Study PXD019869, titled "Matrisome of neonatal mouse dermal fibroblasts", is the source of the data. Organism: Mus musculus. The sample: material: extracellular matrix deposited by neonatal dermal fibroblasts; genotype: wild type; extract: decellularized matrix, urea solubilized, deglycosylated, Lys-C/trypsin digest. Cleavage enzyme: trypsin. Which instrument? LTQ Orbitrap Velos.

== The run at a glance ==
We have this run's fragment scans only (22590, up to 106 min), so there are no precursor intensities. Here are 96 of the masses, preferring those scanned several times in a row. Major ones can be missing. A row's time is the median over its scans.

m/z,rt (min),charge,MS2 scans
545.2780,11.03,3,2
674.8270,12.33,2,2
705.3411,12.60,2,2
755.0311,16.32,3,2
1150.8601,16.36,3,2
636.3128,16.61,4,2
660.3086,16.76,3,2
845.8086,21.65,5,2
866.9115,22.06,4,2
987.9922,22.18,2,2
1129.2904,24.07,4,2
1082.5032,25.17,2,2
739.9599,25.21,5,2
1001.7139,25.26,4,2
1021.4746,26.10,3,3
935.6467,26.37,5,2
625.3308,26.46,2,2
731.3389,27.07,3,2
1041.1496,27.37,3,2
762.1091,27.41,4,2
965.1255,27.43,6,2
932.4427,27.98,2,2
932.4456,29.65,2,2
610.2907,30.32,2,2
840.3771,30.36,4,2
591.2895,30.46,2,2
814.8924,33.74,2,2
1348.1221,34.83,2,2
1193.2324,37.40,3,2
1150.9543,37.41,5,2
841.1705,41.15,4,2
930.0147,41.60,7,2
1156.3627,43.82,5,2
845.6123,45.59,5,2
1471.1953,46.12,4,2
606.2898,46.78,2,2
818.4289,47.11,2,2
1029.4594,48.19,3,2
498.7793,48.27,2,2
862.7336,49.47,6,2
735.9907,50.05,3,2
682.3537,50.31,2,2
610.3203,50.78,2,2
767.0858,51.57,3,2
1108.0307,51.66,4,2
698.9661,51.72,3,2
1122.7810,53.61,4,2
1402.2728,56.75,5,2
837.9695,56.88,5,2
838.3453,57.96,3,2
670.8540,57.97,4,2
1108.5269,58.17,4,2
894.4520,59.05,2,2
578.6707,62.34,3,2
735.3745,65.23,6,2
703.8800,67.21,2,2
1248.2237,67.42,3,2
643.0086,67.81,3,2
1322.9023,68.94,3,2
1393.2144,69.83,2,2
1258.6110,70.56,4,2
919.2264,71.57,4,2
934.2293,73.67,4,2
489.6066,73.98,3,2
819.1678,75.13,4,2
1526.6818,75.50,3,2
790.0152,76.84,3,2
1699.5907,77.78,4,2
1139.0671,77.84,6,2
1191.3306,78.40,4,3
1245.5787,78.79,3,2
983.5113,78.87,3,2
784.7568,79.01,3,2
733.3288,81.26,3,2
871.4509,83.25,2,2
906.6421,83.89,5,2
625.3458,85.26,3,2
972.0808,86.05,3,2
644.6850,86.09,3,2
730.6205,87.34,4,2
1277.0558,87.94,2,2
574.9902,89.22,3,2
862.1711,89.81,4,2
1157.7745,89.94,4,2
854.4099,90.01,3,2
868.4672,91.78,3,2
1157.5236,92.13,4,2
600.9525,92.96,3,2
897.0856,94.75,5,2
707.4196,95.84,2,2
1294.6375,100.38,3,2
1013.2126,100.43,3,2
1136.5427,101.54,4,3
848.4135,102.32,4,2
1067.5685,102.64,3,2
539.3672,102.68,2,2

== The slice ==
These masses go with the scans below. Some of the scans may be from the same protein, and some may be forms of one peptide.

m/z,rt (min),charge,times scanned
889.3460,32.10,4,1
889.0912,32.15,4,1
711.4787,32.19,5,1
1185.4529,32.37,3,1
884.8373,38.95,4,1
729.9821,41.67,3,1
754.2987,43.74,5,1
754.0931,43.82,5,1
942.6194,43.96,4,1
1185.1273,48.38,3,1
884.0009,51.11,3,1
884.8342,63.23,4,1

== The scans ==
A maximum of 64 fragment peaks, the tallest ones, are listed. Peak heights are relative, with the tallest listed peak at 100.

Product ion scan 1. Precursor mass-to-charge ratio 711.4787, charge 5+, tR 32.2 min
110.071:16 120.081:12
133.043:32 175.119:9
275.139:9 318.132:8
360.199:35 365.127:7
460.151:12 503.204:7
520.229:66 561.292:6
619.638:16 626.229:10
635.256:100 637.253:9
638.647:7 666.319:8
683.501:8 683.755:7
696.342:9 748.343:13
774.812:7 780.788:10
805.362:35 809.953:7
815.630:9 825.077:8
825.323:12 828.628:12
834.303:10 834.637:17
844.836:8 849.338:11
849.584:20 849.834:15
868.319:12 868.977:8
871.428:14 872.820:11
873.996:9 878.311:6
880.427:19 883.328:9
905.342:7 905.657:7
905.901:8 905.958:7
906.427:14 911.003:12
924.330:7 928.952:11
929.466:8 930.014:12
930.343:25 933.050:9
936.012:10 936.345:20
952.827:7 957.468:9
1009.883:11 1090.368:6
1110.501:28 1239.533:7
Suggested sequence: C[+57.0215]PSDC[+57.0215]HGQGRC[+57.0215]EDGQC[+57.0215]IC[+57.0215]HEGFTGLDC[+57.0215]GQR [very likely, 90%]
Source protein: Tenascin (Tnc, Q80YX1)
Fragment ions: 635.26 is y(5), 520.23 is y(4), 360.20 is y(3), 805.36 is y(7), 133.04 is a(1), 1110.50 is y(10), 936.35 is b(24)³⁺ isotope, 834.64 is b(21)³⁺ isotope, 110.07 is immonium H, 748.34 is y(6), 460.15 is b(4), 120.08 is immonium F, 872.82 is b(15)²⁺, 936.01 is b(24)³⁺, 834.30 is b(21)³⁺, 883.33 is b(22)³⁺, 175.12 is y(1), 933.05 is y(24)³⁺, 318.13 is y(5)²⁺, 952.83 is b(16)²⁺, 503.20 is y(4)-NH3, 1239.53 is y(11)

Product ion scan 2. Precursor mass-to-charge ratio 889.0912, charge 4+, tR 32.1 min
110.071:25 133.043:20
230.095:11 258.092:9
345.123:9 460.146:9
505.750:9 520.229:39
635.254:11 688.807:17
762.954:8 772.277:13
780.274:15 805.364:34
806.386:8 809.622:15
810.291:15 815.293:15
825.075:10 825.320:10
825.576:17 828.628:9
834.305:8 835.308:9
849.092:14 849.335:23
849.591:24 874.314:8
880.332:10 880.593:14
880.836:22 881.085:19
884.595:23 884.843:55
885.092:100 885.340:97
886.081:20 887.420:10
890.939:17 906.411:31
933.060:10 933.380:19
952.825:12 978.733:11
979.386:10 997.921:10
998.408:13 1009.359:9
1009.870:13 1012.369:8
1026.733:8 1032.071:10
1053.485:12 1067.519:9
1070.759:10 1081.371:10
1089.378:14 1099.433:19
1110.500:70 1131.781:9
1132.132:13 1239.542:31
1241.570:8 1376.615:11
The same neutral mass as scan 1, at another charge and at about the same time. Shared peaks include scan 1's b(16)²⁺, b(21)³⁺, y(4), y(5), y(7), y(10), y(11) and y(24)³⁺.
Suggested sequence: C[+57.0215]PSDC[+57.0215]HGQGRC[+57.0215]EDGQC[+57.0215]IC[+57.0215]HEGFTGLDC[+57.0215]GQR [near certain, 99%]
Source protein: Tenascin (Tnc, Q80YX1)
Fragment ions: 885.09 is prec-NH3⁴⁺ isotope, 885.34 is prec-NH3⁴⁺ 2nd isotope, 1110.50 is y(10), 884.84 is prec-NH3⁴⁺, 520.23 is y(4), 805.36 is y(7), 1239.54 is y(11), 906.41 is y(8), 110.07 is immonium H, 849.59 is y(29)⁴⁺ 2nd isotope, 849.34 is y(29)⁴⁺ isotope, 884.60 is prec-H2O⁴⁺, 133.04 is a(1), 1099.43 is y(28)³⁺, 688.81 is y(12)²⁺, 780.27 is b(13)²⁺, 815.29 is b(20)³⁺, 1089.38 is b(18)²⁺, 849.09 is y(29)⁴⁺, 772.28 is b(19)³⁺, 952.83 is b(16)²⁺, 1053.49 is y(9), 1376.62 is y(12), 978.73 is y(25)³⁺, 230.10 is a(2), 635.25 is y(5), 933.06 is y(24)³⁺, 997.92 is y(17)²⁺, 1032.07 is y(26)³⁺, 1009.36 is b(17)²⁺, 1131.78 is y(29)³⁺, 460.15 is b(4), 258.09 is b(2), 345.12 is b(3), 834.31 is b(21)³⁺

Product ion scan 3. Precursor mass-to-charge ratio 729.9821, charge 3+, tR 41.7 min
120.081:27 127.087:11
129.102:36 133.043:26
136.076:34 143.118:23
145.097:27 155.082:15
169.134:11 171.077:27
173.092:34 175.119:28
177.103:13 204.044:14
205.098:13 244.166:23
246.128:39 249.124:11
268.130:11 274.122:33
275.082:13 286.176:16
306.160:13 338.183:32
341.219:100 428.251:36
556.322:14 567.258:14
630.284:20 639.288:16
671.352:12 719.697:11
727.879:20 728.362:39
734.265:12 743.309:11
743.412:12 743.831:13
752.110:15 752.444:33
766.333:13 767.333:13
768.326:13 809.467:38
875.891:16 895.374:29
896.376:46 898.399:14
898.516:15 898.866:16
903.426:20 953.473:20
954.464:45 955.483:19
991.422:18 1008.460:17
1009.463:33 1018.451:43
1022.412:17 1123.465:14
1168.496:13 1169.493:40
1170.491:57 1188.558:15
Suggested sequence: C[+57.0215]IC[+57.0215]NEGYTGIDC[+57.0215]SEVSPPK at M+2 [very likely, 90%]
Source protein: Tenascin (Tnc, Q80YX1)
Fragment ions: 341.22 is y(3), 1018.45 is y(9), 246.13 is a(2), 428.25 is y(4), 129.10 is y(1)-H2O, 136.08 is immonium Y, 274.12 is b(2), 133.04 is a(1), 244.17 is y(2), 903.43 is y(8), 1188.56 is y(11), 734.27 is b(6)

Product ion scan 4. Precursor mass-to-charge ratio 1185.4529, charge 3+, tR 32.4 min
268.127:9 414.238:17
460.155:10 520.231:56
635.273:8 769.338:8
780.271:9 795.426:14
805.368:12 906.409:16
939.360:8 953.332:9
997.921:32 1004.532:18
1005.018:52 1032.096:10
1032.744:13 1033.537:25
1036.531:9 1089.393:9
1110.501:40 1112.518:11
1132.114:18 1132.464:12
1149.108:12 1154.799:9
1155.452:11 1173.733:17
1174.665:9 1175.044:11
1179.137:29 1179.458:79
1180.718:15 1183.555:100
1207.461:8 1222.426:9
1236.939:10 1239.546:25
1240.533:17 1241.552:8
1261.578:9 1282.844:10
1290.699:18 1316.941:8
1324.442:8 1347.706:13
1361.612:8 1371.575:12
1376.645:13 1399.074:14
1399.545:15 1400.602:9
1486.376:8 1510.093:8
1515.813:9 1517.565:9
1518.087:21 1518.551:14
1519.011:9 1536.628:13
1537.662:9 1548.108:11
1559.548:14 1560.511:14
Suggested sequence: C[+57.0215]PSDC[+57.0215]HGQGRC[+57.0215]EDGQC[+57.0215]IC[+57.0215]HEGFTGLDC[+57.0215]GQR at M+1 [very likely, 90%]
Source protein: Tenascin (Tnc, Q80YX1)
Fragment ions: 1179.46 is prec-NH3³⁺, 520.23 is y(4), 1110.50 is y(10), 997.92 is y(17)²⁺, 1179.14 is prec-H2O³⁺, 1239.55 is y(11), 906.41 is y(8), 1399.07 is y(24)²⁺, 1559.55 is b(13), 1536.63 is y(13), 805.37 is y(7), 1155.45 is b(10), 460.16 is b(4), 780.27 is b(13)²⁺, 1222.43 is b(20)²⁺, 1089.39 is b(18)²⁺, 1517.57 is b(26)²⁺

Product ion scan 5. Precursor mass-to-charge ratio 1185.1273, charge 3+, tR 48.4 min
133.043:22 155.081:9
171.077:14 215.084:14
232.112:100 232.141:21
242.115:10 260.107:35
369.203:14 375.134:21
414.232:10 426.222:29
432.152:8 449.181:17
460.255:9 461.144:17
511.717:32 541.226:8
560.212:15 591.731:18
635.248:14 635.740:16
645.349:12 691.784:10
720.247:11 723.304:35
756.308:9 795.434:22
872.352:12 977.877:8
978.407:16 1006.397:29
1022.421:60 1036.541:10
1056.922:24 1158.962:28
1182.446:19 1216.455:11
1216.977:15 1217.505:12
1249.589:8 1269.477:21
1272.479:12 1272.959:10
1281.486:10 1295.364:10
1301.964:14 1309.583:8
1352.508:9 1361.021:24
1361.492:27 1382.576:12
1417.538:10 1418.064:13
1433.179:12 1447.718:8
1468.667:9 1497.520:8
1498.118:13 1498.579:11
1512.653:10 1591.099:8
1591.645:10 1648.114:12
Suggested sequence: C[+57.0215]VDGQC[+57.0215]IC[+57.0215]EDGFTGPDC[+57.0215]AELSC[+57.0215]PSDC[+57.0215]HGHGR [very likely, 90%]
Source protein: Tenascin (Tnc, Q80YX1)
Fragment ions: 232.11 is a(2), 1022.42 is y(9), 260.11 is b(2), 723.30 is y(6), 511.72 is y(9)²⁺, 426.22 is y(4), 1006.40 is y(18)²⁺, 1158.96 is y(21)²⁺, 1056.92 is y(19)²⁺, 1361.02 is y(24)²⁺, 133.04 is a(1), 232.14 is y(2), 1269.48 is y(11), 375.13 is b(3), 1182.45 is y(10), 591.73 is y(10)²⁺, 461.14 is DGQC[+57.0215] internal, 560.21 is b(5), 369.20 is y(3), 635.25 is y(11)²⁺, 1382.58 is y(12), 1272.48 is y(23)-NH3²⁺, 1216.46 is y(22)²⁺, 720.25 is b(6), 1417.54 is y(25)²⁺, 691.78 is y(12)²⁺, 1352.51 is y(24)-NH3²⁺, 756.31 is y(13)²⁺, 155.08 is GP internal, 977.88 is y(17)²⁺, 432.15 is b(4)

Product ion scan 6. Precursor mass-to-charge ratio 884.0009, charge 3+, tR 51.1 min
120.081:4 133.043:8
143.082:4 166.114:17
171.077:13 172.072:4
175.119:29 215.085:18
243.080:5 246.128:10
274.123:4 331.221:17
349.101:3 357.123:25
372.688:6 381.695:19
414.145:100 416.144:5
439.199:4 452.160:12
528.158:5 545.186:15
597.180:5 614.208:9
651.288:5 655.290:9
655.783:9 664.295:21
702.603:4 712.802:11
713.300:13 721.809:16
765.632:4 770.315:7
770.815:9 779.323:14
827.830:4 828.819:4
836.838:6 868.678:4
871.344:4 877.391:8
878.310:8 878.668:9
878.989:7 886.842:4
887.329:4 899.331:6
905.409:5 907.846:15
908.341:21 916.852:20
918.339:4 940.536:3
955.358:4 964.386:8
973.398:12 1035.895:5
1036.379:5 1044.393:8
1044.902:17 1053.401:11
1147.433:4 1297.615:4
Suggested sequence: C[+57.0215]VN[-17.0265]GMC[+57.0215]IC[+57.0215]DDDYTGEDC[+57.0215]RDRR [likely, 65%]
Source protein: Tenascin (Tnc, Q80YX1), if the peptide is right
Fragment ions: 414.15 is b(4), 175.12 is y(1), 357.12 is b(3), 664.30 is y(10)²⁺, 908.34 is y(14)-NH3²⁺, 916.85 is y(14)²⁺, 381.70 is y(5)²⁺, 331.22 is y(2), 166.11 is y(2)²⁺, 1044.90 is y(16)-NH3²⁺, 721.81 is y(11)²⁺, 907.85 is y(14)-H2O²⁺, 545.19 is b(5), 779.32 is y(12)²⁺, 713.30 is y(11)-NH3²⁺, 973.40 is y(15)²⁺, 1053.40 is y(16)²⁺, 712.80 is y(11)-H2O²⁺, 246.13 is C[+57.0215]I-CO internal, 770.82 is y(12)-NH3²⁺, 655.29 is y(10)-H2O²⁺, 655.78 is y(10)-NH3²⁺, 133.04 is a(1), 964.39 is y(15)-H2O²⁺, 770.32 is y(12)-H2O²⁺, 372.69 is y(5)-H2O²⁺, 836.84 is y(13)²⁺, 528.16 is b(5)-NH3, 274.12 is C[+57.0215]I internal, 827.83 is y(13)-H2O²⁺, 1147.43 is y(18)²⁺, 349.10 is GMC[+57.0215] internal

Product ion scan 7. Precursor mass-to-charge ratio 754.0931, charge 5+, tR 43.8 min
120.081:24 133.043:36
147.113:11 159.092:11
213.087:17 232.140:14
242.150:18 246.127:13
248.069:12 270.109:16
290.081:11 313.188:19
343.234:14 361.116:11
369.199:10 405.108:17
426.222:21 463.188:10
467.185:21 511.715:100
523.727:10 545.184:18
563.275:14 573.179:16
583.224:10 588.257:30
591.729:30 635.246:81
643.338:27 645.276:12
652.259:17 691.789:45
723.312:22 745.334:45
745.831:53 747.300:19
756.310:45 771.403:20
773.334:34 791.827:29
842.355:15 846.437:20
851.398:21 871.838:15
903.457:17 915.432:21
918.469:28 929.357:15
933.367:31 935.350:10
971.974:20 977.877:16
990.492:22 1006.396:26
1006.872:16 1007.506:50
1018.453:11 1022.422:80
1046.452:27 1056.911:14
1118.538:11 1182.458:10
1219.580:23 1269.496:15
Compared with scan 5, the neutral mass is about 213.07 Da heavier. Shared peaks include scan 5's y(10)²⁺, y(11), y(11)²⁺, y(12)²⁺, y(13)²⁺, y(17)²⁺, y(18)²⁺ and y(19)²⁺.
Suggested sequence: GRC[+57.0215]VDGQC[+57.0215]IC[+57.0215]EDGFTGPDC[+57.0215]AELSC[+57.0215]PSDC[+57.0215]HGHGR [near certain, 99%]
Source protein: Tenascin (Tnc, Q80YX1)
Fragment ions: 511.72 is y(9)²⁺, 635.25 is y(11)²⁺, 1022.42 is y(9), 691.79 is y(12)²⁺, 756.31 is y(13)²⁺, 133.04 is immonium C(cam), 773.33 is b(7), 933.37 is b(8), 591.73 is y(10)²⁺, 588.26 is b(5), 791.83 is y(14)²⁺, 1046.45 is b(9), 1006.40 is y(18)²⁺, 120.08 is immonium F, 723.31 is y(6), 426.22 is y(4), 467.19 is b(8)²⁺, 747.30 is y(13)-H2O²⁺, 405.11 is C[+57.0215]ED internal, 652.26 is y(17)³⁺, 213.09 is PD internal, 977.88 is y(17)²⁺, 270.11 is GPD internal, 1269.50 is y(11), 871.84 is y(15)²⁺, 929.36 is y(16)²⁺, 232.14 is y(2), 1056.91 is y(19)²⁺, 563.28 is y(5), 645.28 is b(6), 248.07 is SC[+57.0215] internal, 290.08 is C[+57.0215]E internal, 361.12 is C[+57.0215]AE internal, 1018.45 is a(9), 583.22 is y(10)-NH3²⁺, 369.20 is y(3), 1182.46 is y(10), 523.73 is b(9)²⁺, 463.19 is y(8)²⁺

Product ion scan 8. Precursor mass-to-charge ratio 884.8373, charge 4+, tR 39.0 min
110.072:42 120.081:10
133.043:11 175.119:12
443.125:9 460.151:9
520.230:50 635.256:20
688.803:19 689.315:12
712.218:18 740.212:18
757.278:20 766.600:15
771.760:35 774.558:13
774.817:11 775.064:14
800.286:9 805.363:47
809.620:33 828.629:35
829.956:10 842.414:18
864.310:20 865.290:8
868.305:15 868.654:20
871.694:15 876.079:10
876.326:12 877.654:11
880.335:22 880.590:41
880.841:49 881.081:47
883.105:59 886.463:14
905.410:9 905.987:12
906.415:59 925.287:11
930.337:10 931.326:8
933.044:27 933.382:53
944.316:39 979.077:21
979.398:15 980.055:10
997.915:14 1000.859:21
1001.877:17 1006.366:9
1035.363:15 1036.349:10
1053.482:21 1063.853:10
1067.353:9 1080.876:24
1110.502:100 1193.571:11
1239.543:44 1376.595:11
Against scan 2, the neutral mass is about 17.02 Da lighter. The peaks in common include that scan's y(8), y(9), y(10), y(11), y(12), y(12)²⁺, y(17)²⁺ and y(24)³⁺. Shifted by that mass, divided by the ion's charge: that scan's b(4) to 443.13, b(13)²⁺ to 771.76, b(16)²⁺ to 944.32, b(17)²⁺ to 1000.86, b(18)²⁺ to 1080.88.
Suggested sequence: C[+39.9949]PSDC[+57.0215]HGQGRC[+57.0215]EDGQC[+57.0215]IC[+57.0215]HEGFTGLDC[+57.0215]GQR [likely, 70%]
Source protein: Tenascin (Tnc, Q80YX1), if the peptide is right
Fragment ions: 1110.50 is y(10), 906.42 is y(8), 933.38 is y(24)³⁺ isotope, 520.23 is y(4), 880.84 is prec-NH3⁴⁺ isotope, 805.36 is y(7), 1239.54 is y(11), 110.07 is immonium H, 880.59 is prec-NH3⁴⁺, 944.32 is b(16)²⁺, 828.63 is b(21)³⁺, 771.76 is b(13)²⁺, 809.62 is b(20)³⁺, 933.04 is y(24)³⁺, 1080.88 is b(18)²⁺, 880.34 is prec-H2O⁴⁺, 1053.48 is y(9), 1000.86 is b(17)²⁺, 635.26 is y(5), 864.31 is b(15)²⁺, 688.80 is y(12)²⁺, 740.21 is b(6), 712.22 is a(6), 766.60 is b(19)³⁺, 997.92 is y(17)²⁺, 175.12 is y(1), 133.04 is immonium C(cam), 1376.60 is y(12), 877.65 is b(22)³⁺, 925.29 is b(8), 930.34 is b(24)³⁺, 120.08 is immonium F, 1006.37 is b(26)³⁺, 443.13 is b(4), 460.15 is PSDC[+57.0215] internal

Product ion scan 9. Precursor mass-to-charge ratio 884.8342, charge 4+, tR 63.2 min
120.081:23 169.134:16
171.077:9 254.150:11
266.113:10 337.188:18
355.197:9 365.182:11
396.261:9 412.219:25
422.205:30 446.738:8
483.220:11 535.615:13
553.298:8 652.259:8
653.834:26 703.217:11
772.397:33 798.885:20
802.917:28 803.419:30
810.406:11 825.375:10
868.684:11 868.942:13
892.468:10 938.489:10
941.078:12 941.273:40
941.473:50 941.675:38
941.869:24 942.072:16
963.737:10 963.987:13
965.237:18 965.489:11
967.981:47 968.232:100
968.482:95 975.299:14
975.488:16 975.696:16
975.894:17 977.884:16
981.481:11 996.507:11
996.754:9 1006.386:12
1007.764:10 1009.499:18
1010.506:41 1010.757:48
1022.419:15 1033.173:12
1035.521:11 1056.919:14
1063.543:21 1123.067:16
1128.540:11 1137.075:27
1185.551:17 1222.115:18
Suggested sequence: C[+39.9949]VDGQC[+57.0215]IC[+57.0215]EDGFTGPDC[+57.0215]AELSC[+57.0215]PSDC[+57.0215]HGHGR [long shot, 35%]
Source protein: Tenascin (Tnc, Q80YX1), if the peptide is right
Fragment ions: 120.08 is immonium F, 977.88 is y(17)²⁺, 1022.42 is y(9), 1056.92 is y(19)²⁺, 1006.39 is y(18)²⁺, 703.22 is b(6), 652.26 is y(17)³⁺

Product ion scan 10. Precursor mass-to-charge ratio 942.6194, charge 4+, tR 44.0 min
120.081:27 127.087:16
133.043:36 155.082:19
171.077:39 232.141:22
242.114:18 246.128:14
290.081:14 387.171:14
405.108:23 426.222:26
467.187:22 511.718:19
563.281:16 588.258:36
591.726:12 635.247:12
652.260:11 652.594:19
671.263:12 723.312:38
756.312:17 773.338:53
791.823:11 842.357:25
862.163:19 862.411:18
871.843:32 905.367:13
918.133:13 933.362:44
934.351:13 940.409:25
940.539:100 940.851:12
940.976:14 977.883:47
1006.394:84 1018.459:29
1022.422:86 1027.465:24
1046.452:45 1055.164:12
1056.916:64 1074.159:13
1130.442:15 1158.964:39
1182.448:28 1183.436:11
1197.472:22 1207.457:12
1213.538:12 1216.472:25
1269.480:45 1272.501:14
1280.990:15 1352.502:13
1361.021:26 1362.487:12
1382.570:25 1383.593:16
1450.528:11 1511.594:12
Suggested sequence: GRC[+57.0215]VDGQC[+57.0215]IC[+57.0215]EDGFTGPDC[+57.0215]AELSC[+57.0215]PSDC[+57.0215]HGHGR at M+1 [near certain, 99%]
Source protein: Tenascin (Tnc, Q80YX1)
Fragment ions: 1022.42 is y(9), 1006.39 is y(18)²⁺, 1056.92 is y(19)²⁺, 773.34 is b(7), 977.88 is y(17)²⁺, 1046.45 is b(9), 1269.48 is y(11), 933.36 is b(8), 1158.96 is y(21)²⁺, 723.31 is y(6), 588.26 is b(5), 133.04 is immonium C(cam), 871.84 is y(15)²⁺, 1018.46 is a(9), 1182.45 is y(10), 120.08 is immonium F, 426.22 is y(4), 1361.02 is y(24)²⁺, 1382.57 is y(12), 1216.47 is y(22)²⁺, 405.11 is C[+57.0215]ED internal, 467.19 is b(8)²⁺, 232.14 is y(2), 652.59 is y(17)³⁺ isotope, 155.08 is GP internal, 511.72 is y(9)²⁺, 756.31 is y(13)²⁺, 563.28 is y(5), 127.09 is GP-CO internal, 1280.99 is y(23)²⁺, 1130.44 is y(20)²⁺, 290.08 is C[+57.0215]E internal, 387.17 is b(7)²⁺, 1272.50 is y(23)-NH3²⁺, 905.37 is a(8), 1352.50 is y(24)-NH3²⁺, 635.25 is y(11)²⁺, 1511.59 is y(13), 591.73 is y(10)²⁺, 671.26 is y(18)³⁺, 1207.46 is y(22)-H2O²⁺, 652.26 is y(17)³⁺, 791.82 is y(14)²⁺, 1450.53 is b(12)

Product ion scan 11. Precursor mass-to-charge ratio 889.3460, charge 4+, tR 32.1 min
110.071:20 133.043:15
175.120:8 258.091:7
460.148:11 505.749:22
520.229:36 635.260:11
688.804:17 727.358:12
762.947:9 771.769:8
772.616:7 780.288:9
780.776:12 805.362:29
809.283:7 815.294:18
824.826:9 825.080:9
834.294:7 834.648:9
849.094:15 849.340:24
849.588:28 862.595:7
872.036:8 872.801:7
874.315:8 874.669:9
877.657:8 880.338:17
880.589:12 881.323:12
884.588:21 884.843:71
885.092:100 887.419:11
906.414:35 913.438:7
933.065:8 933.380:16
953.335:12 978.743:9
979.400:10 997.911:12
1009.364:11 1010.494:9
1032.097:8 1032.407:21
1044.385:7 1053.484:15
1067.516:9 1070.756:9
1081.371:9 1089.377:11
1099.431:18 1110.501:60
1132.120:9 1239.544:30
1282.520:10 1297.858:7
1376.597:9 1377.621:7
Suggested sequence: C[+57.0215]PSDC[+57.0215]HGQGRC[+57.0215]EDGQC[+57.0215]IC[+57.0215]HEGFTGLDC[+57.0215]GQR at M+1 [very likely, 95%]
Source protein: Tenascin (Tnc, Q80YX1)
Fragment ions: 885.09 is prec-NH3⁴⁺ isotope, 884.84 is prec-NH3⁴⁺, 1110.50 is y(10), 520.23 is y(4), 906.41 is y(8), 1239.54 is y(11), 805.36 is y(7), 849.59 is y(29)⁴⁺ 2nd isotope, 849.34 is y(29)⁴⁺ isotope, 884.59 is prec-H2O⁴⁺, 110.07 is immonium H, 1099.43 is y(28)³⁺, 815.29 is b(20)³⁺, 688.80 is y(12)²⁺, 849.09 is y(29)⁴⁺, 1053.48 is y(9), 133.04 is a(1), 997.91 is y(17)²⁺, 635.26 is y(5), 1089.38 is b(18)²⁺, 1009.36 is b(17)²⁺, 460.15 is b(4), 825.08 is y(28)⁴⁺ isotope, 1376.60 is y(12), 780.29 is b(13)²⁺, 978.74 is y(25)³⁺, 824.83 is y(28)⁴⁺, 175.12 is y(1), 1032.10 is y(26)³⁺, 771.77 is b(13)-NH3²⁺, 933.07 is y(24)³⁺, 258.09 is b(2), 834.29 is b(21)³⁺, 872.80 is b(15)²⁺

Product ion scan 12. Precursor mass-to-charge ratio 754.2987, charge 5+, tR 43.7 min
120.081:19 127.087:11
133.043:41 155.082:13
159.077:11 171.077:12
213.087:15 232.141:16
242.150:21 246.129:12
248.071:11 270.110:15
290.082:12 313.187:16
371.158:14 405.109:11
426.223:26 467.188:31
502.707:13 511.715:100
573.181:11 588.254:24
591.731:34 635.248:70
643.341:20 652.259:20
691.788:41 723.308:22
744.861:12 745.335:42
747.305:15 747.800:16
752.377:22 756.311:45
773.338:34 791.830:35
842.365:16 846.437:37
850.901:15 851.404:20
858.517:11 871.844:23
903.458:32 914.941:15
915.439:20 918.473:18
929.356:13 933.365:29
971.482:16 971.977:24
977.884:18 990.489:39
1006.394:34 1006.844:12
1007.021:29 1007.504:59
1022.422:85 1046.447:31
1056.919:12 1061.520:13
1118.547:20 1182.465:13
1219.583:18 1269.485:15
Suggested sequence: GRC[+57.0215]VDGQC[+57.0215]IC[+57.0215]EDGFTGPDC[+57.0215]AELSC[+57.0215]PSDC[+57.0215]HGHGR at M+1 [near certain, 99%]
Source protein: Tenascin (Tnc, Q80YX1)
Fragment ions: 511.72 is y(9)²⁺, 1022.42 is y(9), 635.25 is y(11)²⁺, 756.31 is y(13)²⁺, 691.79 is y(12)²⁺, 133.04 is immonium C(cam), 791.83 is y(14)²⁺, 773.34 is b(7), 1006.39 is y(18)²⁺, 591.73 is y(10)²⁺, 467.19 is b(8)²⁺, 1046.45 is b(9), 933.37 is b(8), 426.22 is y(4), 588.25 is b(5), 871.84 is y(15)²⁺, 723.31 is y(6), 652.26 is y(17)³⁺, 120.08 is immonium F, 977.88 is y(17)²⁺, 747.80 is y(13)-NH3²⁺, 232.14 is y(2), 1269.49 is y(11), 213.09 is PD internal, 270.11 is GPD internal, 747.31 is y(13)-H2O²⁺, 371.16 is TGPD internal, 502.71 is y(9)-H2O²⁺, 929.36 is y(16)²⁺, 1182.47 is y(10), 155.08 is GP internal, 1056.92 is y(19)²⁺, 290.08 is C[+57.0215]E internal, 405.11 is C[+57.0215]ED internal, 127.09 is GP-CO internal, 159.08 is TG internal, 248.07 is SC[+57.0215] internal

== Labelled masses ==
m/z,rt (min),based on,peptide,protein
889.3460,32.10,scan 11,C[+57.0215]PSDC[+57.0215]HGQGRC[+57.0215]EDGQC[+57.0215]IC[+57.0215]HEGFTGLDC[+57.0215]GQR at M+1,Tnc
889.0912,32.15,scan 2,C[+57.0215]PSDC[+57.0215]HGQGRC[+57.0215]EDGQC[+57.0215]IC[+57.0215]HEGFTGLDC[+57.0215]GQR,Tnc
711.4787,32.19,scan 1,C[+57.0215]PSDC[+57.0215]HGQGRC[+57.0215]EDGQC[+57.0215]IC[+57.0215]HEGFTGLDC[+57.0215]GQR,Tnc
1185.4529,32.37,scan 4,C[+57.0215]PSDC[+57.0215]HGQGRC[+57.0215]EDGQC[+57.0215]IC[+57.0215]HEGFTGLDC[+57.0215]GQR at M+1,Tnc
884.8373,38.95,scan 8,C[+39.9949]PSDC[+57.0215]HGQGRC[+57.0215]EDGQC[+57.0215]IC[+57.0215]HEGFTGLDC[+57.0215]GQR (uncertain),"Tnc, if the peptide is right"
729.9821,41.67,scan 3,C[+57.0215]IC[+57.0215]NEGYTGIDC[+57.0215]SEVSPPK at M+2,Tnc
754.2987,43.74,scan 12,GRC[+57.0215]VDGQC[+57.0215]IC[+57.0215]EDGFTGPDC[+57.0215]AELSC[+57.0215]PSDC[+57.0215]HGHGR at M+1,Tnc
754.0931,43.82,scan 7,GRC[+57.0215]VDGQC[+57.0215]IC[+57.0215]EDGFTGPDC[+57.0215]AELSC[+57.0215]PSDC[+57.0215]HGHGR,Tnc
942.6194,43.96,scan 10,GRC[+57.0215]VDGQC[+57.0215]IC[+57.0215]EDGFTGPDC[+57.0215]AELSC[+57.0215]PSDC[+57.0215]HGHGR at M+1,Tnc
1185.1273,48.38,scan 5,C[+57.0215]VDGQC[+57.0215]IC[+57.0215]EDGFTGPDC[+57.0215]AELSC[+57.0215]PSDC[+57.0215]HGHGR,Tnc
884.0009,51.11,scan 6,C[+57.0215]VN[-17.0265]GMC[+57.0215]IC[+57.0215]DDDYTGEDC[+57.0215]RDRR (uncertain),"Tnc, if the peptide is right"
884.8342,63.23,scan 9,C[+39.9949]VDGQC[+57.0215]IC[+57.0215]EDGFTGPDC[+57.0215]AELSC[+57.0215]PSDC[+57.0215]HGHGR (only a guess),"Tnc, if the peptide is right"

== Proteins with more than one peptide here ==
- Scans 1, 2, 3, 4, 5, 7, 10, 11 and 12: 4 peptides of Tenascin (Tnc, Q80YX1). These scans cover residues 509-541, 563-592 and 609-627 of its 2110 residues. Scans 6, 8 and 9 may belong here too.